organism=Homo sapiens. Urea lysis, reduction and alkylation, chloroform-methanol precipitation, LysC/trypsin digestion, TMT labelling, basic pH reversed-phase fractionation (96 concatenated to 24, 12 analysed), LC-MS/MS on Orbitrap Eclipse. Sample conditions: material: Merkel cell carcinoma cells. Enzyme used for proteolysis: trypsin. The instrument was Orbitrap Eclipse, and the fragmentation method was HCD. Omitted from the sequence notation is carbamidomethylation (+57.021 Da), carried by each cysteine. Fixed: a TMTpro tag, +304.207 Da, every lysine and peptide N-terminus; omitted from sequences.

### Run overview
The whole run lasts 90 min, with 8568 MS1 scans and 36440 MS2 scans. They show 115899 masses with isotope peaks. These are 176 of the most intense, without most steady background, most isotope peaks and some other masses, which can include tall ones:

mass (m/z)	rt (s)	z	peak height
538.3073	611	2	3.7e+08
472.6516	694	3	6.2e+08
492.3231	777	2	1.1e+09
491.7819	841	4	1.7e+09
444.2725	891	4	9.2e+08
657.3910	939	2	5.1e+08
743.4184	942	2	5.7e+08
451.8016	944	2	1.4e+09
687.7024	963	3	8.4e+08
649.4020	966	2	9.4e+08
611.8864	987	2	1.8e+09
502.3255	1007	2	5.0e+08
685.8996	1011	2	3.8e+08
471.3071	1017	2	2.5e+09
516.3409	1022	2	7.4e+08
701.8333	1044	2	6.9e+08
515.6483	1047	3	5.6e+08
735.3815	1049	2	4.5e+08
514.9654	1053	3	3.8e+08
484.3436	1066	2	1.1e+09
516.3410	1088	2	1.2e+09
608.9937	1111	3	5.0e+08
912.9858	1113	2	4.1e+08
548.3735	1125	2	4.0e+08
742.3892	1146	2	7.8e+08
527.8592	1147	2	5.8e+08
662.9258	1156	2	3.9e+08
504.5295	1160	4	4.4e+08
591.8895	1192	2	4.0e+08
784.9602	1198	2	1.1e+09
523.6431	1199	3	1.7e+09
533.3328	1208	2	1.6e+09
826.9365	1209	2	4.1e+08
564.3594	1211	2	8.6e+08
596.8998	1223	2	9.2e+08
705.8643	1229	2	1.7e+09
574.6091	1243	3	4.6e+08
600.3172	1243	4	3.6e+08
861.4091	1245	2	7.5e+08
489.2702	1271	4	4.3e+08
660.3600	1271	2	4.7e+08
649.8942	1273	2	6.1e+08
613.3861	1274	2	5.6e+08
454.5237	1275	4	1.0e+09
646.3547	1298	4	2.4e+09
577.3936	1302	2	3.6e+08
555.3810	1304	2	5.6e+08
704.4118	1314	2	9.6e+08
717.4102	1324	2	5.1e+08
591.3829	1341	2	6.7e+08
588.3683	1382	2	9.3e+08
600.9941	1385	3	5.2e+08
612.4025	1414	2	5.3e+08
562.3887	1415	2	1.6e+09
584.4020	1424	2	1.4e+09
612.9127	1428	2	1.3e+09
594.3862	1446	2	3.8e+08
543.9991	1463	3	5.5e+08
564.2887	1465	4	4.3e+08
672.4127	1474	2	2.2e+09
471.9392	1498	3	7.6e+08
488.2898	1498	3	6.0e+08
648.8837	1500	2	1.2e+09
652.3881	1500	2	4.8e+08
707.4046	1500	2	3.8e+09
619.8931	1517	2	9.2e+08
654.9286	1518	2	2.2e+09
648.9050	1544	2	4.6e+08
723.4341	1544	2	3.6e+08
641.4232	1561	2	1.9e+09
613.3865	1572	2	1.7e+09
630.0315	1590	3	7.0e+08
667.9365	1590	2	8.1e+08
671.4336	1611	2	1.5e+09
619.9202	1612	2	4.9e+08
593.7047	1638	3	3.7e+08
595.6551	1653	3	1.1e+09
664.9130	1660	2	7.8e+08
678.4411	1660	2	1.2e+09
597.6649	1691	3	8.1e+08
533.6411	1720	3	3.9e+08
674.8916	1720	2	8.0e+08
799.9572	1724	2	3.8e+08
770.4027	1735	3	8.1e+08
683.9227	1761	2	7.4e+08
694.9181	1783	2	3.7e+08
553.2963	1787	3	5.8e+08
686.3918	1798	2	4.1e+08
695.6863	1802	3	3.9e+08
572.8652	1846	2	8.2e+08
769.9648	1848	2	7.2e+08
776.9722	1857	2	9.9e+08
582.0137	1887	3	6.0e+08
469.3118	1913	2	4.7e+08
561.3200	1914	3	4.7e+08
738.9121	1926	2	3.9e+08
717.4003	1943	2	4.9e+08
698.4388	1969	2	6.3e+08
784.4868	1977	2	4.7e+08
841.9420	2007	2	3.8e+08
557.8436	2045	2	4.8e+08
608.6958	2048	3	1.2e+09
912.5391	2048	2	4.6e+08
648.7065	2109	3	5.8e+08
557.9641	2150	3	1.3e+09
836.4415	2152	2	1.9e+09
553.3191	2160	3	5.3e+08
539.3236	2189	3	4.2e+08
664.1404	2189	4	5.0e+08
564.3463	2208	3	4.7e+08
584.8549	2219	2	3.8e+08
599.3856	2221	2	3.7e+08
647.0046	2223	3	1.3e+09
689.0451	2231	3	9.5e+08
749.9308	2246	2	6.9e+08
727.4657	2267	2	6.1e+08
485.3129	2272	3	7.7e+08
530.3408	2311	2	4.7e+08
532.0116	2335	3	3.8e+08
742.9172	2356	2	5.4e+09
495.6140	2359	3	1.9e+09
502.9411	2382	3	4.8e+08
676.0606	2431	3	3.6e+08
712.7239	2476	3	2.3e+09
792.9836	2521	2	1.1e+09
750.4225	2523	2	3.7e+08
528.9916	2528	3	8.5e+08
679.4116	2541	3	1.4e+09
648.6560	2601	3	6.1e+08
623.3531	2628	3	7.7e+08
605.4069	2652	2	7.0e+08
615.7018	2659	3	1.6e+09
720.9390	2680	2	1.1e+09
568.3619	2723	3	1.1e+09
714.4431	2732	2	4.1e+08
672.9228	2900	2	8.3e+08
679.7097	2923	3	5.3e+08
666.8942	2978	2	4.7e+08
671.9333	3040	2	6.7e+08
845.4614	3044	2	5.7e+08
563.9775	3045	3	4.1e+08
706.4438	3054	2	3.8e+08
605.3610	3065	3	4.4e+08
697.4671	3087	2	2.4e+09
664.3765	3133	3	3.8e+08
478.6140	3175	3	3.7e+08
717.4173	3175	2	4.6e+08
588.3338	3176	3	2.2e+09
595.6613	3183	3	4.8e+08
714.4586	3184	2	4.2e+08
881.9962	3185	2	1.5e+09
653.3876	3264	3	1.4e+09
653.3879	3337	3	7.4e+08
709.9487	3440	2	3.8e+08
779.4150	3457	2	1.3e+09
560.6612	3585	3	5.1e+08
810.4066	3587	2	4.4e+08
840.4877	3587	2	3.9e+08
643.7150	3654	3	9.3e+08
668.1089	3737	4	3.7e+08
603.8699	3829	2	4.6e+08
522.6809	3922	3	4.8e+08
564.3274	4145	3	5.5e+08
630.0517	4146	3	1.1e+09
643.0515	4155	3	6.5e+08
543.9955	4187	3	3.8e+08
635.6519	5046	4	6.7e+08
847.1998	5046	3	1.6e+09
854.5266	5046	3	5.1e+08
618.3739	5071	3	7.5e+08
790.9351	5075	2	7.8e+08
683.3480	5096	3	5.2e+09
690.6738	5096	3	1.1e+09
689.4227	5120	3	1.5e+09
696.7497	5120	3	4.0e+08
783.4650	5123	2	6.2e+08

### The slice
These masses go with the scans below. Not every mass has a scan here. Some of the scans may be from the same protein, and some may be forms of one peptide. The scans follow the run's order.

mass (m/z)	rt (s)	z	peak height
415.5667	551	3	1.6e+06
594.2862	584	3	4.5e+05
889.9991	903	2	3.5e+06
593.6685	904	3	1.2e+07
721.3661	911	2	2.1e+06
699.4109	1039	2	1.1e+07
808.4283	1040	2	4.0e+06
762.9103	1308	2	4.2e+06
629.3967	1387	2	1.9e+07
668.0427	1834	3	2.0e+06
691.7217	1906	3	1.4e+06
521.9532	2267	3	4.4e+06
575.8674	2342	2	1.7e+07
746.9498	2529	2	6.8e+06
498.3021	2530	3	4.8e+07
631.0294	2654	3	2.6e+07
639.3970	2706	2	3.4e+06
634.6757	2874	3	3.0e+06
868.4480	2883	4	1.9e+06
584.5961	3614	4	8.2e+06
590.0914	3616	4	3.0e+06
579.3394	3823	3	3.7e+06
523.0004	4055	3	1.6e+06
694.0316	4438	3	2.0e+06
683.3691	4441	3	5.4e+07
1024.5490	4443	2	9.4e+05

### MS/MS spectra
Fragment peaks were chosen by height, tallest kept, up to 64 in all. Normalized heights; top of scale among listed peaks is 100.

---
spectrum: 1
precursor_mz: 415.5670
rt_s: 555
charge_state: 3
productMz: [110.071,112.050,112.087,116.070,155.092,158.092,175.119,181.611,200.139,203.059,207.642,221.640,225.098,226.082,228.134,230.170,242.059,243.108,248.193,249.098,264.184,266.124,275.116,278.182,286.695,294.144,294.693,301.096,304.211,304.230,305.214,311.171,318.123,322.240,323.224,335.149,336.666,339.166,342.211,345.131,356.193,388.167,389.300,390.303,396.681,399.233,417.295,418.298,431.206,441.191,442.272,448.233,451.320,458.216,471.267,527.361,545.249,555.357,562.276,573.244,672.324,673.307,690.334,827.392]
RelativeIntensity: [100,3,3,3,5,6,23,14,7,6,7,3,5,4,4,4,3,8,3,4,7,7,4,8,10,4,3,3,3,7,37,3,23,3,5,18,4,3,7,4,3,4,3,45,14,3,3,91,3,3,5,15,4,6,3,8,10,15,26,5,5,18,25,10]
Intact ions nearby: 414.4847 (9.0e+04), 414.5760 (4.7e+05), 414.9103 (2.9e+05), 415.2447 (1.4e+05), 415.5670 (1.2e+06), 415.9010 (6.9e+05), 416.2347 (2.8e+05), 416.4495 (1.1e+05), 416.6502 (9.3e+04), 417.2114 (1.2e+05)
Shortlist:
1. LHQNICR (confidence 99%)
Protein: Phenylalanine--tRNA ligase beta subunit (FARSB, Q9NSD9)
Ion assignments:
| m/z | ion |
|---|---|
| 110.071 | imm H |
| 112.087 | imm R-NH3 |
| 158.092 | y1-NH3 |
| 175.119 | y1 |
| 200.139 | internal NI-CO |
| 228.134 | internal NI |
| 243.108 | internal QN |
| 266.124 | internal HQ |
| 278.182 | b2++ |
| 305.214 | intact tag |
| 318.123 | y2-NH3 |
| 335.149 | y2 |
| 342.211 | b3++ |
| 356.193 | internal QNI |
| 388.167 | internal NIC |
| 390.303 | a1 |
| 399.233 | b4++ |
| 418.298 | b1 |
| 431.206 | y3-NH3 |
| 448.233 | y3 |
| 527.361 | a2 |
| 545.249 | y4-NH3 |
| 555.357 | b2 |
| 562.276 | y4 |
| 673.307 | y5-NH3 |
| 690.334 | y5 |
| 827.392 | y6 |

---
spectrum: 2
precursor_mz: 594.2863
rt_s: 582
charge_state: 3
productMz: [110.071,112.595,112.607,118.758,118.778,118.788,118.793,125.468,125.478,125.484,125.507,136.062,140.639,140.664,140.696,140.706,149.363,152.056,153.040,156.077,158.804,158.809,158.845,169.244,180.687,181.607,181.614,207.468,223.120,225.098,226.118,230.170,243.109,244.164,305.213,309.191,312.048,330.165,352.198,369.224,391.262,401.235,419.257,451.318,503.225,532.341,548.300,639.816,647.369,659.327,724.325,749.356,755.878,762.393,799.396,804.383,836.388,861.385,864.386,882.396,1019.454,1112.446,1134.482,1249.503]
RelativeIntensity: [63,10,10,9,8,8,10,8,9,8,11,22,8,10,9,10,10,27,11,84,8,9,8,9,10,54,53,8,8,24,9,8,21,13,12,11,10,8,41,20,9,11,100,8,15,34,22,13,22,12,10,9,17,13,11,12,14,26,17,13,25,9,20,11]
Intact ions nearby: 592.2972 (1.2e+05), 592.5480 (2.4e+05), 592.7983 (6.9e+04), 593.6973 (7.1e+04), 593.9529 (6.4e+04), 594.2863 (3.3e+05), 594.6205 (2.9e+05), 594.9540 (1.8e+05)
Shortlist:
1. NIDDGTSDRPYSH (confidence 99%)
Protein: Large ribosomal subunit protein eL27 (RPL27, P61353)
Ion assignments:
| m/z | ion |
|---|---|
| 110.071 | imm H |
| 156.077 | y1 |
| 225.098 | y2-H2O |
| 243.109 | y2 |
| 305.213 | intact tag |
| 330.165 | y5++ |
| 391.262 | a1 |
| 419.257 | b1 |
| 503.225 | y4 |
| 532.341 | b2 |
| 639.816 | b9++ |
| 647.369 | b3 |
| 659.327 | y5 |
| 762.393 | b4 |
| 804.383 | b12-H2O++ |
| 861.385 | y7 |
| 1019.454 | y9 |
| 1134.482 | y10 |
| 1249.503 | y11 |

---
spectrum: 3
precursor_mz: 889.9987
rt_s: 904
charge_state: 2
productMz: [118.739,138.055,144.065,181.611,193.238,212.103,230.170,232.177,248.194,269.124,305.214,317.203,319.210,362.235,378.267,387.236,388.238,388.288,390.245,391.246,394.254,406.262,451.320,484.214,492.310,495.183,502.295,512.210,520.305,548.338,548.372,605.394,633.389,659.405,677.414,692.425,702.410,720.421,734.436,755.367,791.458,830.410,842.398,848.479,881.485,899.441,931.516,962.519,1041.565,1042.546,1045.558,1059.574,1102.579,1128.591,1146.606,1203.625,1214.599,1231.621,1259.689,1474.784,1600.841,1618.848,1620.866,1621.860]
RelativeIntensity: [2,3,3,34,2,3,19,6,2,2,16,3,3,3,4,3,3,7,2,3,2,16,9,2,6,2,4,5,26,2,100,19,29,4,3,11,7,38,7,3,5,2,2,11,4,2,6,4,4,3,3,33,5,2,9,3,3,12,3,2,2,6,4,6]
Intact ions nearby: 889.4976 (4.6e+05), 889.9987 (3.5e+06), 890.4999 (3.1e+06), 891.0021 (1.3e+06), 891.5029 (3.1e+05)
Shortlist:
1. TNLSPNGGGEPK (confidence 99%)
Protein: Superoxide dismutase [Mn], mitochondrial (SOD2, P04179)
Ion assignments:
| m/z | ion |
|---|---|
| 212.103 | internal PN |
| 269.124 | internal PNG |
| 305.214 | intact tag |
| 378.267 | a1 |
| 406.262 | b1 |
| 451.320 | y1 |
| 492.310 | a2 |
| 502.295 | b2-H2O |
| 512.210 | internal PNGGGE |
| 520.305 | b2 |
| 548.372 | y2 |
| 605.394 | a3 |
| 633.389 | b3 |
| 659.405 | y3-H2O |
| 677.414 | y3 |
| 692.425 | a4 |
| 702.410 | b4-H2O |
| 720.421 | b4 |
| 734.436 | y4 |
| 791.458 | y5 |
| 848.479 | y6 |
| 881.485 | precursor-NH3++ |
| 931.516 | b6 |
| 962.519 | y7 |
| 1041.565 | y8-H2O |
| 1042.546 | y8-NH3 |
| 1045.558 | b8 |
| 1059.574 | y8 |
| 1102.579 | b9 |
| 1128.591 | y9-H2O |
| 1146.606 | y9 |
| 1203.625 | a10 |
| 1214.599 | b10-NH3 |
| 1231.621 | b10 |
| 1259.689 | y10 |

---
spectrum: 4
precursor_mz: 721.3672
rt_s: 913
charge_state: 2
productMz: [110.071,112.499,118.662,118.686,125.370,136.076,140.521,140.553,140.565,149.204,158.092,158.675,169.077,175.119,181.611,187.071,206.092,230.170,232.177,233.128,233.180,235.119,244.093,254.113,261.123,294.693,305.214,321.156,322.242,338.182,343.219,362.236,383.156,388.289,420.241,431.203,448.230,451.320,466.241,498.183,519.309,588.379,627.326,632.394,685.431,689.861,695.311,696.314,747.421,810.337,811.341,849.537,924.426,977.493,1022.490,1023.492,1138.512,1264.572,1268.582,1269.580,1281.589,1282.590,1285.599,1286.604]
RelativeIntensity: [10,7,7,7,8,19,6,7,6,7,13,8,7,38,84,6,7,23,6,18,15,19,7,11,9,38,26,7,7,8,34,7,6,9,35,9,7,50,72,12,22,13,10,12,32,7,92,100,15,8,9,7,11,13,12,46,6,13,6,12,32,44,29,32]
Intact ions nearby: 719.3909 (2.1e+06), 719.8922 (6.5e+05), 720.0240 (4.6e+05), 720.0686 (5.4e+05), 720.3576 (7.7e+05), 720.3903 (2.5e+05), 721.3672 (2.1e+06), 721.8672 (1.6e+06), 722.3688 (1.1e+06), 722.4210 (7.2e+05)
Shortlist:
1. DVIDGGDQYR (confidence 99%)
Protein: Mitochondrial ribonuclease P catalytic subunit (PRORP, O15091)
Ion assignments:
| m/z | ion |
|---|---|
| 136.076 | imm Y |
| 158.092 | y1-NH3 |
| 175.119 | y1 |
| 305.214 | intact tag |
| 321.156 | y2-NH3 |
| 338.182 | y2 |
| 420.241 | b1 |
| 448.230 | y3-H2O |
| 466.241 | y3 |
| 519.309 | b2 |
| 632.394 | b3 |
| 695.311 | y6 |
| 747.421 | b4 |
| 810.337 | y7 |
| 1022.490 | y9 |

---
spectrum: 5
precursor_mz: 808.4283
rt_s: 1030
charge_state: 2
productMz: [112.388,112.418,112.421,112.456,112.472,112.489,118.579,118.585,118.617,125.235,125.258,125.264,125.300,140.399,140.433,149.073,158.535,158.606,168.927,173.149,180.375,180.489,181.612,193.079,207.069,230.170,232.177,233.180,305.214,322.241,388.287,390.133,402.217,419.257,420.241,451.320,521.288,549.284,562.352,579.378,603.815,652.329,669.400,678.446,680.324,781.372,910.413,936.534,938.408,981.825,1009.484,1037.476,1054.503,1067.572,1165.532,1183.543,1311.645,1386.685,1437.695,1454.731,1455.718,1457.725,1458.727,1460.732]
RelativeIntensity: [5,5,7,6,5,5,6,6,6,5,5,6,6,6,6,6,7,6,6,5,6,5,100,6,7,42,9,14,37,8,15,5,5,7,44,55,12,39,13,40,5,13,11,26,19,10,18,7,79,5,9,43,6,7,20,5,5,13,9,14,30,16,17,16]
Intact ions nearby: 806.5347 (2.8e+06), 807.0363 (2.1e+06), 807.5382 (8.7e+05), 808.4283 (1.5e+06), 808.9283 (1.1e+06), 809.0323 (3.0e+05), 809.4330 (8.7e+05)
Shortlist:
1. DEMEEVQK (confidence 99%)
Protein: Mitochondrial ribonuclease P catalytic subunit (PRORP, O15091)
Ion assignments:
| m/z | ion |
|---|---|
| 305.214 | intact tag |
| 390.133 | internal EME |
| 420.241 | b1 |
| 451.320 | y1 |
| 521.288 | a2 |
| 549.284 | b2 |
| 562.352 | y2-NH3 |
| 579.378 | y2 |
| 652.329 | a3 |
| 678.446 | y3 |
| 680.324 | b3 |
| 910.413 | a5 |
| 936.534 | y5 |
| 938.408 | b5 |
| 1009.484 | a6 |
| 1037.476 | b6 |
| 1067.572 | y6 |
| 1165.532 | b7 |

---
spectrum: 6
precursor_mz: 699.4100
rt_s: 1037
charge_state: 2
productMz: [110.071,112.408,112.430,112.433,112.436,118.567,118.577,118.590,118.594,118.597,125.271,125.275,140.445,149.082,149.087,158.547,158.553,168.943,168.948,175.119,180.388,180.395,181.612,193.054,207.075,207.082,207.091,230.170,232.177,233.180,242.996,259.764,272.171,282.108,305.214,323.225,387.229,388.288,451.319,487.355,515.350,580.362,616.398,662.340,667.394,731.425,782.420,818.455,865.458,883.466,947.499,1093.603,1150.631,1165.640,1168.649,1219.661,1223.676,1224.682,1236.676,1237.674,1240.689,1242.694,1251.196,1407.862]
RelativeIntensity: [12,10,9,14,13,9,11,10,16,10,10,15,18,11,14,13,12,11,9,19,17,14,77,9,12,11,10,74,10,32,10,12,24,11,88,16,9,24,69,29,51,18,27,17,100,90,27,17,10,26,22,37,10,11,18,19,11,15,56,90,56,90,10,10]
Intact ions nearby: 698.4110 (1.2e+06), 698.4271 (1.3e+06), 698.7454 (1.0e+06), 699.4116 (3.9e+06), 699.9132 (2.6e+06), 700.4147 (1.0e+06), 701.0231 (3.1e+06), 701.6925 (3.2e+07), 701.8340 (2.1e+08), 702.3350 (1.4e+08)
Shortlist:
1. PLTDSEK (confidence 98%)
Protein: Glycogen phosphorylase, brain form (PYGB, P11216)
Ion assignments:
| m/z | ion |
|---|---|
| 305.214 | intact tag |
| 451.319 | y1 |
| 487.355 | a2 |
| 515.350 | b2 |
| 580.362 | y2 |
| 616.398 | b3 |
| 667.394 | y3 |
| 731.425 | b4 |
| 782.420 | y4 |
| 818.455 | b5 |
| 865.458 | y5-H2O |
| 883.466 | y5 |
| 947.499 | b6 |

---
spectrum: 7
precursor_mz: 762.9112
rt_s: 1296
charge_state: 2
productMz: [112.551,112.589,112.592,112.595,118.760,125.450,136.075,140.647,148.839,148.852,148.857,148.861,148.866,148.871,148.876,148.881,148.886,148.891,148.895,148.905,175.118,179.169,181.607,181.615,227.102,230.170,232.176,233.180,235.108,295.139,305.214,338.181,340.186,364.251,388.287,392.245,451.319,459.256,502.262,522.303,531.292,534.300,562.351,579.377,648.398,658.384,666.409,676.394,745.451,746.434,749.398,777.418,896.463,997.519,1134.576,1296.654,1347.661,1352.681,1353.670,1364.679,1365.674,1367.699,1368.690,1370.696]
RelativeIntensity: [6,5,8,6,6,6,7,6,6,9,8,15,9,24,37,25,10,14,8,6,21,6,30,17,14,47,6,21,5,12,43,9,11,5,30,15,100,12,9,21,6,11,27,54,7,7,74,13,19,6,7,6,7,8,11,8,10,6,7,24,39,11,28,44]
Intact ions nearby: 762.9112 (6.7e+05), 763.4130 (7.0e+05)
Shortlist:
1. SHTFPELAYR (confidence 90%)
Protein: Phenylalanine--tRNA ligase beta subunit (FARSB, Q9NSD9)
Ion assignments:
| m/z | ion |
|---|---|
| 136.075 | imm Y |
| 175.118 | y1 |
| 305.214 | intact tag |
| 338.181 | y2 |
| 364.251 | a1 |
| 392.245 | b1 |
| 502.262 | b6++ |
| 522.303 | y4 |
| 777.418 | b4 |

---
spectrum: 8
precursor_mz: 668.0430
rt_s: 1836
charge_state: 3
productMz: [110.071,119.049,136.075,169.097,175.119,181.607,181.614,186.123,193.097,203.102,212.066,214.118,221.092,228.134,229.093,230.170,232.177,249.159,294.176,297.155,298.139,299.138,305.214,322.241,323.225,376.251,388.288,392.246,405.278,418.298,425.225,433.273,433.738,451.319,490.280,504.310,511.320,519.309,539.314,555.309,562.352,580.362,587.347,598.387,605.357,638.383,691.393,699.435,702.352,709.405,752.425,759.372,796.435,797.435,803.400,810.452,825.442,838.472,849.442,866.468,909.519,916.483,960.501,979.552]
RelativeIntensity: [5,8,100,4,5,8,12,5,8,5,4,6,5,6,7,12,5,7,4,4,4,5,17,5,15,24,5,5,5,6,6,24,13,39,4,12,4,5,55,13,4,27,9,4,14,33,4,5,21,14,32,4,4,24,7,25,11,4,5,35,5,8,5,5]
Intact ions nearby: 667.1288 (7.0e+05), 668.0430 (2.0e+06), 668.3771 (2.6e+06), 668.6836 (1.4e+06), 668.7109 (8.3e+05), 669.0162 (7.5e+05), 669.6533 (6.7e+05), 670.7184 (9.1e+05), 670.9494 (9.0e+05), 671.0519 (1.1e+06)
Shortlist:
1. AYVNNLNVTEEK (confidence 99%)
Protein: Superoxide dismutase [Mn], mitochondrial (SOD2, P04179)
Ion assignments:
| m/z | ion |
|---|---|
| 136.075 | imm Y |
| 186.123 | internal VN-CO |
| 214.118 | internal VN |
| 228.134 | internal NL |
| 229.093 | internal NN |
| 305.214 | intact tag |
| 376.251 | b1 |
| 451.319 | y1 |
| 511.320 | a2 |
| 539.314 | b2 |
| 562.352 | y2-H2O |
| 580.362 | y2 |
| 638.383 | b3 |
| 691.393 | y3-H2O |
| 709.405 | y3 |
| 752.425 | b4 |
| 810.452 | y4 |
| 838.472 | a5 |
| 849.442 | b5-NH3 |
| 866.468 | b5 |
| 909.519 | y5 |
| 979.552 | b6 |

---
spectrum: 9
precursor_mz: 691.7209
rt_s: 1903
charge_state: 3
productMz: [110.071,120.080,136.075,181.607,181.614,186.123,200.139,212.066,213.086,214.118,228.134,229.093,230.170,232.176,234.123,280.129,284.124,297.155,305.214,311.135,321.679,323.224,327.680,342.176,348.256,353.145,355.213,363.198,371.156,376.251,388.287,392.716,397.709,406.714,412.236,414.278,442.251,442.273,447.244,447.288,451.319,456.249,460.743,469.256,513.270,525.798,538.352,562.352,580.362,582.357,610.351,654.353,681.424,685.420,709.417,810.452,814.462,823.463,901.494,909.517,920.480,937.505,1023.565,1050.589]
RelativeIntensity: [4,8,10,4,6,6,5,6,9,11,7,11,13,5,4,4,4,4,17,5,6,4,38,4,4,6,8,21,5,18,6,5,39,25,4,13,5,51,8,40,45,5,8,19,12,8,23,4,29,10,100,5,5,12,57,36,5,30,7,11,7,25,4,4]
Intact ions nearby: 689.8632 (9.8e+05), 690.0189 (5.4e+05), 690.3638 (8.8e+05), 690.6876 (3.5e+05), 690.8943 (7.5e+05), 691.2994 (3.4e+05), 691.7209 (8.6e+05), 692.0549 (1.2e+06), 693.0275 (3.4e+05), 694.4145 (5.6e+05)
Against scan 8, this peptide measures about 71.03 Da heavier. The peaks in common include that scan's b1, y1, y2, y4 and y5. Shifted by that mass: scan 8's b2 to 610.351 (b3 here), b3 to 709.417 (b4 here), b4 to 823.463 (b5 here), b5 to 937.505 (b6 here), b6 to 1050.589 (b7 here).
Shortlist:
1. AAYVNNLNVTEEK (confidence 99%)
Protein: Superoxide dismutase [Mn], mitochondrial (SOD2, P04179)
Ion assignments:
| m/z | ion |
|---|---|
| 136.075 | imm Y |
| 186.123 | internal VN-CO |
| 200.139 | internal NL-CO |
| 214.118 | internal VN |
| 228.134 | internal NL |
| 229.093 | internal NN |
| 305.214 | intact tag |
| 342.176 | internal NNL |
| 348.256 | a1 |
| 376.251 | b1 |
| 447.288 | b2 |
| 451.319 | y1 |
| 562.352 | y2-H2O |
| 580.362 | y2 |
| 582.357 | a3 |
| 610.351 | b3 |
| 681.424 | a4 |
| 709.417 | b4 |
| 810.452 | y4 |
| 823.463 | b5 |
| 909.517 | y5 |
| 920.480 | b6-NH3 |
| 937.505 | b6 |
| 1023.565 | y6 |
| 1050.589 | b7 |

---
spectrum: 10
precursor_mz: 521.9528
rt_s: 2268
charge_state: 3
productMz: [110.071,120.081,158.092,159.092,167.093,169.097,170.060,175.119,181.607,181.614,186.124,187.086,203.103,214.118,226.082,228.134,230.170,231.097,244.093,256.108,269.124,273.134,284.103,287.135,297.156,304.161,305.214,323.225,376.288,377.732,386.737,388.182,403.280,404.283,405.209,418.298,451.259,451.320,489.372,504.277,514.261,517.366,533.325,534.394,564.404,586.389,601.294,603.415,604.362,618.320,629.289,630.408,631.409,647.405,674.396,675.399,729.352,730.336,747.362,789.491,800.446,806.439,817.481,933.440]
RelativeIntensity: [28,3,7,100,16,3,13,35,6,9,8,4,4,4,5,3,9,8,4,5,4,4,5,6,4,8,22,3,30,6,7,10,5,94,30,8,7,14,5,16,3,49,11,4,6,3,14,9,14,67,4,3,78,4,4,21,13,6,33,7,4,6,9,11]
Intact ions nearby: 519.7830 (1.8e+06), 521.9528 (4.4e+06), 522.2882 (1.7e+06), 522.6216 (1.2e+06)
Shortlist:
1. VINWENVTER (confidence 99%)
Protein: Superoxide dismutase [Mn], mitochondrial (SOD2, P04179)
Ion assignments:
| m/z | ion |
|---|---|
| 158.092 | y1-NH3 |
| 159.092 | imm W |
| 175.119 | y1 |
| 186.124 | internal NV-CO |
| 203.103 | internal TE-CO |
| 214.118 | internal NV |
| 226.082 | internal EN-H2O |
| 228.134 | internal IN |
| 231.097 | internal TE |
| 244.093 | internal EN |
| 287.135 | y2-NH3 |
| 304.161 | y2 |
| 305.214 | intact tag |
| 376.288 | a1 |
| 388.182 | y3-NH3 |
| 404.283 | b1 |
| 405.209 | y3 |
| 489.372 | a2 |
| 504.277 | y4 |
| 517.366 | b2 |
| 601.294 | y5-NH3 |
| 603.415 | a3 |
| 618.320 | y5 |
| 631.409 | b3 |
| 729.352 | y6-H2O |
| 730.336 | y6-NH3 |
| 747.362 | y6 |
| 789.491 | a4 |
| 817.481 | b4 |
| 933.440 | y7 |

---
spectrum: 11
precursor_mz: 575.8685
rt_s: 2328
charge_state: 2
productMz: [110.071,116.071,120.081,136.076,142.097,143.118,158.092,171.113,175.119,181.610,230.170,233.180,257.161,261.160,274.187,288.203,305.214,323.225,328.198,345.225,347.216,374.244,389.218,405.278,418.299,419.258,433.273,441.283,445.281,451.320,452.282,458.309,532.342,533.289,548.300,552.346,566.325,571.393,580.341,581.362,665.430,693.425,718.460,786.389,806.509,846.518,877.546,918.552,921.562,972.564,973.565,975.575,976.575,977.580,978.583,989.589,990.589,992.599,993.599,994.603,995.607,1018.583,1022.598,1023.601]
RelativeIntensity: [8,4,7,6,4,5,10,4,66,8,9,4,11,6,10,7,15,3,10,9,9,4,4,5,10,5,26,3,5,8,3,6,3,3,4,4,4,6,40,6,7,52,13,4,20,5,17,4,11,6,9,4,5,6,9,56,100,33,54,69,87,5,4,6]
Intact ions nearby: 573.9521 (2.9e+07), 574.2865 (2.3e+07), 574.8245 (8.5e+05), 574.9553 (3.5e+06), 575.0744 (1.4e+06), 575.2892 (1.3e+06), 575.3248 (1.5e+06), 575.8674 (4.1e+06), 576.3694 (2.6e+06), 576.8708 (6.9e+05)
Shortlist:
1. QFLIAVR (confidence 99%)
Protein: Flap endonuclease 1 (FEN1, P39748)
Ion assignments:
| m/z | ion |
|---|---|
| 120.081 | imm F |
| 158.092 | y1-NH3 |
| 175.119 | y1 |
| 257.161 | y2-NH3 |
| 274.187 | y2 |
| 305.214 | intact tag |
| 328.198 | y3-NH3 |
| 345.225 | y3 |
| 374.244 | internal FLI |
| 405.278 | a1 |
| 433.273 | b1 |
| 441.283 | y4-NH3 |
| 445.281 | internal FLIA |
| 458.309 | y4 |
| 552.346 | a2 |
| 571.393 | y5 |
| 580.341 | b2 |
| 665.430 | a3 |
| 693.425 | b3 |
| 718.460 | y6 |
| 806.509 | b4 |
| 877.546 | b5 |

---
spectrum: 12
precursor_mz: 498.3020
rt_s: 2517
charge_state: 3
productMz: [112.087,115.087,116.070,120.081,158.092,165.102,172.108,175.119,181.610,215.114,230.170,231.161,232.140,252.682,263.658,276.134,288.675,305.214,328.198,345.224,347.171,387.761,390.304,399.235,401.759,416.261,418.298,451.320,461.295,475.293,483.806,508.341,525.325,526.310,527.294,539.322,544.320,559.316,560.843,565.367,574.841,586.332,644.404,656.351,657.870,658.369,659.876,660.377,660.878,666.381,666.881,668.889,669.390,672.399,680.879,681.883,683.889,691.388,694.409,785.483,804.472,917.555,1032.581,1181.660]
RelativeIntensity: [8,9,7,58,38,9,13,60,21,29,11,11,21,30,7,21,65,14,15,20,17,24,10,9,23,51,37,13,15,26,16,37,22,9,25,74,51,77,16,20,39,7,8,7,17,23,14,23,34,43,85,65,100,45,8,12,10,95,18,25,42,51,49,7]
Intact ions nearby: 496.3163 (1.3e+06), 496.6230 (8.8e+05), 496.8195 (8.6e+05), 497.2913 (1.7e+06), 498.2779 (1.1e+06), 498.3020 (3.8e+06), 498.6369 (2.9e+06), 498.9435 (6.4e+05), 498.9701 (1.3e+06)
Shortlist:
1. RDLLFQALGR (confidence 99%)
Protein: Phenylalanine--tRNA ligase beta subunit (FARSB, Q9NSD9)
Ion assignments:
| m/z | ion |
|---|---|
| 112.087 | imm R-NH3 |
| 120.081 | imm F |
| 158.092 | y1-NH3 |
| 175.119 | y1 |
| 215.114 | y2-NH3 |
| 231.161 | b1++ |
| 232.140 | y2 |
| 276.134 | internal FQ |
| 288.675 | b2++ |
| 305.214 | intact tag |
| 328.198 | y3-NH3 |
| 345.224 | y3 |
| 347.171 | internal FQA |
| 399.235 | y4-NH3 |
| 401.759 | b4++ |
| 416.261 | y4 |
| 475.293 | b5++ |
| 527.294 | y5-NH3 |
| 539.322 | b6++ |
| 544.320 | y5 |
| 559.316 | b2-NH3 |
| 574.841 | b7++ |
| 672.399 | b3-NH3 |
| 691.388 | y6 |
| 785.483 | b4-NH3 |
| 804.472 | y7 |
| 917.555 | y8 |
| 1032.581 | y9 |

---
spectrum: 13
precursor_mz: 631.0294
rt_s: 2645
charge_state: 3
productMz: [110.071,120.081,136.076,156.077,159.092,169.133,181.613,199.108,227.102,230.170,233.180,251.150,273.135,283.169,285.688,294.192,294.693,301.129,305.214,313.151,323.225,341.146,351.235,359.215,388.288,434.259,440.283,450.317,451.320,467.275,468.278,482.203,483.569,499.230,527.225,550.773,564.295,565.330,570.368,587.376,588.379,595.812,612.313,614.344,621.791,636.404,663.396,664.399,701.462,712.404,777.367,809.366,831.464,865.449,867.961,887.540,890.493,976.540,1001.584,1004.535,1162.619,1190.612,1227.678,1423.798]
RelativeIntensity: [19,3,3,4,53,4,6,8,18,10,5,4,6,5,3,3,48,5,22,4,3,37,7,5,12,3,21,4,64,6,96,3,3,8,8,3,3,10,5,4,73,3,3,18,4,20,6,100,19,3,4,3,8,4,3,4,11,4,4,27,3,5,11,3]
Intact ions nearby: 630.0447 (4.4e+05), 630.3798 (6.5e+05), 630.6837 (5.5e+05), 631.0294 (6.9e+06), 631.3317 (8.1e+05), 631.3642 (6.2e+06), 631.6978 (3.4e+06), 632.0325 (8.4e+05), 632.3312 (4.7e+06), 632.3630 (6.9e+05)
Shortlist:
1. YPVPENWLHK (confidence 99%)
Protein: Flap endonuclease 1 (FEN1, P39748)
Ion assignments:
| m/z | ion |
|---|---|
| 110.071 | imm H |
| 136.076 | imm Y |
| 159.092 | imm W |
| 199.108 | internal PE-CO |
| 227.102 | internal PE |
| 251.150 | internal LH |
| 273.135 | internal NW-CO |
| 294.693 | y2++ |
| 301.129 | internal NW |
| 305.214 | intact tag |
| 341.146 | internal PEN |
| 351.235 | y3++ |
| 440.283 | a1 |
| 451.320 | y1 |
| 468.278 | b1 |
| 527.225 | internal PENW |
| 565.330 | b2 |
| 570.368 | y2-H2O |
| 588.379 | y2 |
| 614.344 | y7++ |
| 636.404 | a3 |
| 664.399 | b3 |
| 701.462 | y3 |
| 712.404 | y9++ |
| 777.367 | internal PENWLH |
| 887.540 | y4 |
| 890.493 | b5 |
| 976.540 | a6 |
| 1001.584 | y5 |
| 1004.535 | b6 |
| 1162.619 | a7 |
| 1190.612 | b7 |
| 1227.678 | y7 |
| 1423.798 | y9 |

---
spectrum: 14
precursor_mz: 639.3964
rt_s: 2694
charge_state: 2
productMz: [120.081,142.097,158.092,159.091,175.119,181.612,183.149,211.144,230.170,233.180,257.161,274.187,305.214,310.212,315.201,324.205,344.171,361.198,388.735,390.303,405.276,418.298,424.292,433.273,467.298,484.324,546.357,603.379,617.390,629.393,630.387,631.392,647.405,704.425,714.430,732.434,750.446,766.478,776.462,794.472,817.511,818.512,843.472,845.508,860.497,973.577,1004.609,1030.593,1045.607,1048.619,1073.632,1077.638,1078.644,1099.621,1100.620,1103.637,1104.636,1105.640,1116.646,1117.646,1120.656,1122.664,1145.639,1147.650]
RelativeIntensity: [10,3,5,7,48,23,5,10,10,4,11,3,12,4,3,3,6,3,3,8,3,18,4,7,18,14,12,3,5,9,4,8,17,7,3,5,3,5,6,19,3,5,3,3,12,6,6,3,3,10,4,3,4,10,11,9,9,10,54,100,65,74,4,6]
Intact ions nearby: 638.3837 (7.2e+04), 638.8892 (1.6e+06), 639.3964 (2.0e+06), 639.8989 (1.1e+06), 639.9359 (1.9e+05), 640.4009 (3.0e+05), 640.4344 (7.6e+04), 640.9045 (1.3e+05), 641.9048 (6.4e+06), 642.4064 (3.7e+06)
Shortlist:
1. LQTFPLVR (confidence 99%)
Protein: Dynein axonemal light chain 4 (DNAL4, O96015)
Ion assignments:
| m/z | ion |
|---|---|
| 120.081 | imm F |
| 158.092 | y1-NH3 |
| 175.119 | y1 |
| 257.161 | y2-NH3 |
| 274.187 | y2 |
| 305.214 | intact tag |
| 310.212 | internal PLV |
| 390.303 | a1 |
| 418.298 | b1 |
| 467.298 | y4-NH3 |
| 484.324 | y4 |
| 546.357 | b2 |
| 629.393 | b3-H2O |
| 630.387 | precursor-H2O++ |
| 631.392 | y5 |
| 647.405 | b3 |
| 714.430 | y6-H2O |
| 732.434 | y6 |
| 766.478 | a4 |
| 776.462 | b4-H2O |
| 794.472 | b4 |
| 843.472 | y7-NH3 |
| 860.497 | y7 |
| 1004.609 | b6 |

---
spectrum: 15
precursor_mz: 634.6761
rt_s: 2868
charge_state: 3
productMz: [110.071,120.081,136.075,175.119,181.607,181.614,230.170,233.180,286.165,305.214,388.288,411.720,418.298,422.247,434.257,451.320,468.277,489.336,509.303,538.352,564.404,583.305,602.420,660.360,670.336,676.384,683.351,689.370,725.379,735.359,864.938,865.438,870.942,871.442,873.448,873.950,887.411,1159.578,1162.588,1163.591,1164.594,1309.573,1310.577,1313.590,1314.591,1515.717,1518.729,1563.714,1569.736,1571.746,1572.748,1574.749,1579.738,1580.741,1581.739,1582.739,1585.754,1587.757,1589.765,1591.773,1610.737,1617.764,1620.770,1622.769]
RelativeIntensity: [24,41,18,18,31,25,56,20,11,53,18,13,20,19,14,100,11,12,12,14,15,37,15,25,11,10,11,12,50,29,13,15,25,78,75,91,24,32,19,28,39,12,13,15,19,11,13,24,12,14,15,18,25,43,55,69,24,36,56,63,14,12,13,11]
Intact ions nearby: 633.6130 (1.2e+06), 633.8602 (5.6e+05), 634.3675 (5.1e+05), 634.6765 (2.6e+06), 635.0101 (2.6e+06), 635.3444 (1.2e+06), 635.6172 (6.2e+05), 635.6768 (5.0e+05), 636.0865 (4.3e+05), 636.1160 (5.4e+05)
Shortlist: none found

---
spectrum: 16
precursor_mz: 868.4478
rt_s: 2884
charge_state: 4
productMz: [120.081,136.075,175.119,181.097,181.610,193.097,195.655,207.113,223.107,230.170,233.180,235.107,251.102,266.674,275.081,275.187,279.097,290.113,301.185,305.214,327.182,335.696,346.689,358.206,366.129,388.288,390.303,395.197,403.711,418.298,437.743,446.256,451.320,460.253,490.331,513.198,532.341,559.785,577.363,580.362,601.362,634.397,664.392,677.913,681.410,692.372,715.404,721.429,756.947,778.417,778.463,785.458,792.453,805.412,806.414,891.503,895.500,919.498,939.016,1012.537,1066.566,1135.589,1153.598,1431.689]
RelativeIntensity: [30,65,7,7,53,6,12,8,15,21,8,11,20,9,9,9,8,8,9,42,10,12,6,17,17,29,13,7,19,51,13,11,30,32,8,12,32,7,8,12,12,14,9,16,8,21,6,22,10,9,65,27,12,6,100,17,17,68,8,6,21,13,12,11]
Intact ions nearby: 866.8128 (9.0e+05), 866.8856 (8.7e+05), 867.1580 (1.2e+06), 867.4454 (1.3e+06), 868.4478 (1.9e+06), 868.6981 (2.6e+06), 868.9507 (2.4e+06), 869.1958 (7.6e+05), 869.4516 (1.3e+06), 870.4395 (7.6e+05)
Shortlist:
1. INCNIFSYDYSGYGASSGKPTEK (confidence 99%)
Protein: Alpha/beta hydrolase domain-containing protein 17B (ABHD17B, Q5VST6)
Ion assignments:
| m/z | ion |
|---|---|
| 120.081 | imm F |
| 136.075 | imm Y |
| 207.113 | internal FS-CO |
| 223.107 | internal SY-CO |
| 235.107 | internal FS |
| 251.102 | internal SY |
| 275.081 | internal NC |
| 279.097 | internal YD |
| 305.214 | intact tag |
| 366.129 | internal SYD |
| 390.303 | a1 |
| 418.298 | b1 |
| 451.320 | y1 |
| 490.331 | internal GK |
| 513.198 | internal FSYD |
| 532.341 | b2 |
| 577.363 | internal SGK |
| 580.362 | y2 |
| 634.397 | y6++ |
| 664.392 | internal SSGK |
| 677.913 | y7++ |
| 681.410 | y3 |
| 692.372 | b3 |
| 721.429 | y8++ |
| 756.947 | y9++ |
| 778.417 | a4 |
| 778.463 | y4 |
| 785.458 | y10++ |
| 806.414 | b4 |
| 891.503 | a5 |
| 895.500 | y12++ |
| 919.498 | b5 |
| 939.016 | y13++ |
| 1066.566 | b6 |
| 1135.589 | b7-H2O |
| 1153.598 | b7 |
| 1431.689 | b9 |

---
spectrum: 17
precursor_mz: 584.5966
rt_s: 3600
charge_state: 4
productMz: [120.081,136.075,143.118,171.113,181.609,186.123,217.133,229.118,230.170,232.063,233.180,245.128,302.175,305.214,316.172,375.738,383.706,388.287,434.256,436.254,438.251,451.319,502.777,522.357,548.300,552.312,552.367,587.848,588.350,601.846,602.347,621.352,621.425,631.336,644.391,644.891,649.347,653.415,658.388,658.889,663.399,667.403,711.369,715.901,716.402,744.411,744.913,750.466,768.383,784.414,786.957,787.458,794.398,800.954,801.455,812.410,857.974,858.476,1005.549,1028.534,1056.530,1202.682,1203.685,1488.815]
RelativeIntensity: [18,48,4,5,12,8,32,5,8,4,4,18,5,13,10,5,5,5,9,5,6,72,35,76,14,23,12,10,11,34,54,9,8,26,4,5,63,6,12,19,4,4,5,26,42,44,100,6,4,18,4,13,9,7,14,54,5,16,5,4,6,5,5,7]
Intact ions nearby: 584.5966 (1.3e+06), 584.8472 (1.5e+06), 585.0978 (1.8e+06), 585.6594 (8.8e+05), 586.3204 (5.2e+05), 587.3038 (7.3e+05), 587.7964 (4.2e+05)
Shortlist:
1. SRPPFDVVIDGLNVAK (confidence 99%)
Protein: Mitochondrial ribonuclease P catalytic subunit (PRORP, O15091)
Ion assignments:
| m/z | ion |
|---|---|
| 120.081 | imm F |
| 305.214 | intact tag |
| 436.254 | b5-H2O++ |
| 451.319 | y1 |
| 502.777 | b6++ |
| 522.357 | y2 |
| 552.312 | b7++ |
| 601.846 | b8++ |
| 621.425 | y3 |
| 658.388 | b9++ |
| 715.901 | b10++ |
| 716.402 | b10++ M+1 |
| 744.411 | b11++ |
| 800.954 | b12++ |
| 857.974 | b13++ |
| 1202.682 | b8 |
| 1203.685 | b8 M+1 |

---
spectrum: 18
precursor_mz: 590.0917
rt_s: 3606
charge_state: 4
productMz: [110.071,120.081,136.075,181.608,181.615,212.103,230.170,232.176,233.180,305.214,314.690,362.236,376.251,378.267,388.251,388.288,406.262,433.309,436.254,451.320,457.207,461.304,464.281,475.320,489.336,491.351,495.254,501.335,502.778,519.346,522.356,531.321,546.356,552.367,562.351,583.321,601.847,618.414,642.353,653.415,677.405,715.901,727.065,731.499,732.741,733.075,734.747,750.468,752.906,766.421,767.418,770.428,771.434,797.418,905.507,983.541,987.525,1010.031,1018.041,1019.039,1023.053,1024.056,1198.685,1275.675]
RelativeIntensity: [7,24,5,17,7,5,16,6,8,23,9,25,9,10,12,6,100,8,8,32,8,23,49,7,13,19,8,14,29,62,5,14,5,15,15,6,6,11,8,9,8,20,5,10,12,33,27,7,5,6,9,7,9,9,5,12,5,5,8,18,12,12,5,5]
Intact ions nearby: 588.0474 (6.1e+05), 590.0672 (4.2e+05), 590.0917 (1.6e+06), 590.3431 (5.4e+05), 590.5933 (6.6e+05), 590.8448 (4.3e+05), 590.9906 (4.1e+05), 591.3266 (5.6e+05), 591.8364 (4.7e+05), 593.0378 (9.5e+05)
Shortlist: not identified

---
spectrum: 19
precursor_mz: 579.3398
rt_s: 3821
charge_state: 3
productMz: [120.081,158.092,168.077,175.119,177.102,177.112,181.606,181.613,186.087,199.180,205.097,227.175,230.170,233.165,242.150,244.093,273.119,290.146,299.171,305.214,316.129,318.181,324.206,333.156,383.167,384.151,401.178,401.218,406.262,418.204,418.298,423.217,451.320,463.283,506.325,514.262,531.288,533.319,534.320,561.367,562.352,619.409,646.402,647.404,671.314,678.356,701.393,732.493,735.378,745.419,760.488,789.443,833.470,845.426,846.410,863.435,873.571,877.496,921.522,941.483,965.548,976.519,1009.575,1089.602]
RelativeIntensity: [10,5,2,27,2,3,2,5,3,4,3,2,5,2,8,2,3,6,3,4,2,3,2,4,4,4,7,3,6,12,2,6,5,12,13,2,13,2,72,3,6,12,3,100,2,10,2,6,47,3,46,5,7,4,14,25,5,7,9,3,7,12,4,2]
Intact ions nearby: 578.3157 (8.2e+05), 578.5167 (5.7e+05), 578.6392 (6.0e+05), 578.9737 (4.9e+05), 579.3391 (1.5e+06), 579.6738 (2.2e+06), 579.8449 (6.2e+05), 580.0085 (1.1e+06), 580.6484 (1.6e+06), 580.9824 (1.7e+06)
Shortlist:
1. TGALLLQGFIQDR (confidence 99%)
Protein: Apoptosis regulator BAX (BAX, Q07812)
Ion assignments:
| m/z | ion |
|---|---|
| 120.081 | imm F |
| 158.092 | y1-NH3 |
| 175.119 | y1 |
| 177.102 | internal GF-CO |
| 186.087 | internal QG |
| 199.180 | internal LL-CO |
| 205.097 | internal GF |
| 227.175 | internal LL |
| 242.150 | internal LQ |
| 244.093 | internal QD |
| 273.119 | y2-NH3 |
| 290.146 | y2 |
| 299.171 | internal LQG |
| 305.214 | intact tag |
| 318.181 | internal GFI |
| 333.156 | internal QGF |
| 401.178 | y3-NH3 |
| 406.262 | b1 |
| 418.204 | y3 |
| 423.217 | y7-H2O++ |
| 463.283 | b2 |
| 506.325 | a3 |
| 514.262 | y4-NH3 |
| 531.288 | y4 |
| 534.320 | b3 |
| 619.409 | a4 |
| 647.404 | b4 |
| 678.356 | y5 |
| 732.493 | a5 |
| 735.378 | y6 |
| 760.488 | b5 |
| 845.426 | y7-H2O |
| 846.410 | y7-NH3 |
| 863.435 | y7 |
| 873.571 | b6 |
| 976.519 | y8 |
| 1089.602 | y9 |

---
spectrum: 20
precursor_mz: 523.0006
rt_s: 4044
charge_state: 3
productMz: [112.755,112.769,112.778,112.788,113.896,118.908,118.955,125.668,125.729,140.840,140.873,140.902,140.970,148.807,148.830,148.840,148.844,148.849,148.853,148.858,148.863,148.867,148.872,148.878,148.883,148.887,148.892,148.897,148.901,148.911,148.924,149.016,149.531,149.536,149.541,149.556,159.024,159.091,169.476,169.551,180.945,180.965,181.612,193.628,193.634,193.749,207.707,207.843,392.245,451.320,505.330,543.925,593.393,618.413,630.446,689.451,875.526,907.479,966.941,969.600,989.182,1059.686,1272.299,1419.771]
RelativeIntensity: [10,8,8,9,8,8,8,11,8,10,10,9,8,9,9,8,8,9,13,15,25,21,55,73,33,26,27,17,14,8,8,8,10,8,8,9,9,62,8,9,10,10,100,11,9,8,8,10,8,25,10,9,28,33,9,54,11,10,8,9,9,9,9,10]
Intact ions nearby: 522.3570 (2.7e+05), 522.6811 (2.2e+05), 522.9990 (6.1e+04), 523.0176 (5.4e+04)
Shortlist:
1. SLLAWVAAK (confidence 99%)
Protein: Mitochondrial ribonuclease P catalytic subunit (PRORP, O15091)
Ion assignments:
| m/z | ion |
|---|---|
| 159.091 | imm W |
| 392.245 | b1 |
| 451.320 | y1 |
| 505.330 | b2 |
| 593.393 | y3 |
| 618.413 | b3 |
| 689.451 | b4 |
| 875.526 | b5 |

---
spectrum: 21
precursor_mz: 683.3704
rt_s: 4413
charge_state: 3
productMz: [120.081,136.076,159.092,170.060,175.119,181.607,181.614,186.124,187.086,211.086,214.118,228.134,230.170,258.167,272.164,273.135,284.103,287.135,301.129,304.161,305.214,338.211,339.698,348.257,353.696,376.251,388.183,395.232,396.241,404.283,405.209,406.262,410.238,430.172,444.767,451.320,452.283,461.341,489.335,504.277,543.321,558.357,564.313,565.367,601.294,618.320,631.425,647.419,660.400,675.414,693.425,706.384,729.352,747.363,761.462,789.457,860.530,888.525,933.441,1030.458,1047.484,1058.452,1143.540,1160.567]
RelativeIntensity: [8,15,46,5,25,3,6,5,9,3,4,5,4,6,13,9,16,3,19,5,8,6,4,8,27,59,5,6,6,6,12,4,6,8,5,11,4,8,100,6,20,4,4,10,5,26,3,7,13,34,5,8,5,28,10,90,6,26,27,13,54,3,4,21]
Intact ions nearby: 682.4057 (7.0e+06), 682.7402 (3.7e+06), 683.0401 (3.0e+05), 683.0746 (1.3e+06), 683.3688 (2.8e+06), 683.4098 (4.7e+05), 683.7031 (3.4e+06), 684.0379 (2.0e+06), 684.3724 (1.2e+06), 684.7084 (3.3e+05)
Compared with scan 10, the neutral mass is about 484.25 Da heavier. Shared peaks include that scan's y1, y2, y3, y4, y5, y6 and y7. Shifted by that mass: that scan's b1 to 888.525 (b5 here).
Shortlist:
1. AIWNVINWENVTER (confidence 99%)
Protein: Superoxide dismutase [Mn], mitochondrial (SOD2, P04179)
Ion assignments:
| m/z | ion |
|---|---|
| 159.092 | imm W |
| 175.119 | y1 |
| 186.124 | internal NV-CO |
| 214.118 | internal NV |
| 228.134 | internal IN |
| 273.135 | internal WN-CO |
| 287.135 | y2-NH3 |
| 301.129 | internal WN |
| 304.161 | y2 |
| 305.214 | intact tag |
| 348.257 | a1 |
| 376.251 | b1 |
| 388.183 | y3-NH3 |
| 405.209 | y3 |
| 430.172 | internal NWE |
| 461.341 | a2 |
| 489.335 | b2 |
| 504.277 | y4 |
| 601.294 | y5-NH3 |
| 618.320 | y5 |
| 647.419 | a3 |
| 675.414 | b3 |
| 729.352 | y6-H2O |
| 747.363 | y6 |
| 761.462 | a4 |
| 789.457 | b4 |
| 860.530 | a5 |
| 888.525 | b5 |
| 933.441 | y7 |
| 1030.458 | y8-NH3 |
| 1047.484 | y8 |
| 1143.540 | y9-NH3 |
| 1160.567 | y9 |

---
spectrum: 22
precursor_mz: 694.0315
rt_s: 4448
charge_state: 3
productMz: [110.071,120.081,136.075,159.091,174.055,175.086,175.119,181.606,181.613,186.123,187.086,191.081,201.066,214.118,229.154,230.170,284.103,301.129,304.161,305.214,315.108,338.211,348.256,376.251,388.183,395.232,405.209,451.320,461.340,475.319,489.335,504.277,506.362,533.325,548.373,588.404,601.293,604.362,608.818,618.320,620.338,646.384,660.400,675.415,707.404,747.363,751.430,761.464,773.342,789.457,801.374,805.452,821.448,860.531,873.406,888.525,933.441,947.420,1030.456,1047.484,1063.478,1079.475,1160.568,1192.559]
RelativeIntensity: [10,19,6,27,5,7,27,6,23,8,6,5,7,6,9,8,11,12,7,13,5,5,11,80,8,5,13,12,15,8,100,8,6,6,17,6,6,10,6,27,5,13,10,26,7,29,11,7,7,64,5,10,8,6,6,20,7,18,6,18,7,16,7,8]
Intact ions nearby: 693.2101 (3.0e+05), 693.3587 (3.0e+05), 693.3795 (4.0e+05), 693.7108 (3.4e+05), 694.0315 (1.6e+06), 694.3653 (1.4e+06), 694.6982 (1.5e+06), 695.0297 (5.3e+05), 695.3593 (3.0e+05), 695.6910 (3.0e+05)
Shortlist: no confident match

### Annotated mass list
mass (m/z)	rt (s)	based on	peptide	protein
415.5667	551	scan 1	LHQNICR	FARSB
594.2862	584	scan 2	NIDDGTSDRPYSH	RPL27
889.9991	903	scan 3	TNLSPNGGGEPK	SOD2
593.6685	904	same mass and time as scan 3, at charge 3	TNLSPNGGGEPK	SOD2
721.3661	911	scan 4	DVIDGGDQYR	PRORP
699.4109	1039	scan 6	PLTDSEK	PYGB
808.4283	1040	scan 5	DEMEEVQK	PRORP
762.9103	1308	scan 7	SHTFPELAYR	FARSB
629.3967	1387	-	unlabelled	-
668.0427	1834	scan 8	AYVNNLNVTEEK	SOD2
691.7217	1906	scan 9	AAYVNNLNVTEEK	SOD2
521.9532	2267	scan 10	VINWENVTER	SOD2
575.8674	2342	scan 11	QFLIAVR	FEN1
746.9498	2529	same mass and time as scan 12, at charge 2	RDLLFQALGR	FARSB
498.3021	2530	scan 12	RDLLFQALGR	FARSB
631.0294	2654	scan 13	YPVPENWLHK	FEN1
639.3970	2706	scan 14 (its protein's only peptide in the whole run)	LQTFPLVR	DNAL4 (rests on one peptide)
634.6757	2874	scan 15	unlabelled	-
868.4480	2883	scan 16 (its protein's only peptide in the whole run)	INCNIFSYDYSGYGASSGKPTEK	ABHD17B (rests on one peptide)
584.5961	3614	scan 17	SRPPFDVVIDGLNVAK	PRORP
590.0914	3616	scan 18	unlabelled	-
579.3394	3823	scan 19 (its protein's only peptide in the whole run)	TGALLLQGFIQDR	BAX (rests on one peptide)
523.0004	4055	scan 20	SLLAWVAAK	PRORP
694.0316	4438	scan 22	unlabelled	-
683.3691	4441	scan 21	AIWNVINWENVTER	SOD2
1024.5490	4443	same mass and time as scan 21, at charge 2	AIWNVINWENVTER	SOD2

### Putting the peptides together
- Scans 1, 7 and 12: 3 peptides of Phenylalanine--tRNA ligase beta subunit (FARSB, Q9NSD9). These scans cover residues 8-17, 146-152 and 296-305 of its 589 residues.
- Scans 3, 8, 9, 10 and 21: 5 peptides of Superoxide dismutase [Mn], mitochondrial (SOD2, P04179). These scans cover residues 56-68, 103-114 and 203-216 of its 222 residues.
- Scans 4, 5, 17 and 20: 4 peptides of Mitochondrial ribonuclease P catalytic subunit (PRORP, O15091). These scans cover residues 160-168, 375-384, 400-415 and 458-465 of its 583 residues.
- Scans 11 and 13: 2 peptides of Flap endonuclease 1 (FEN1, P39748). These scans cover residues 41-47 and 268-277 of its 380 residues.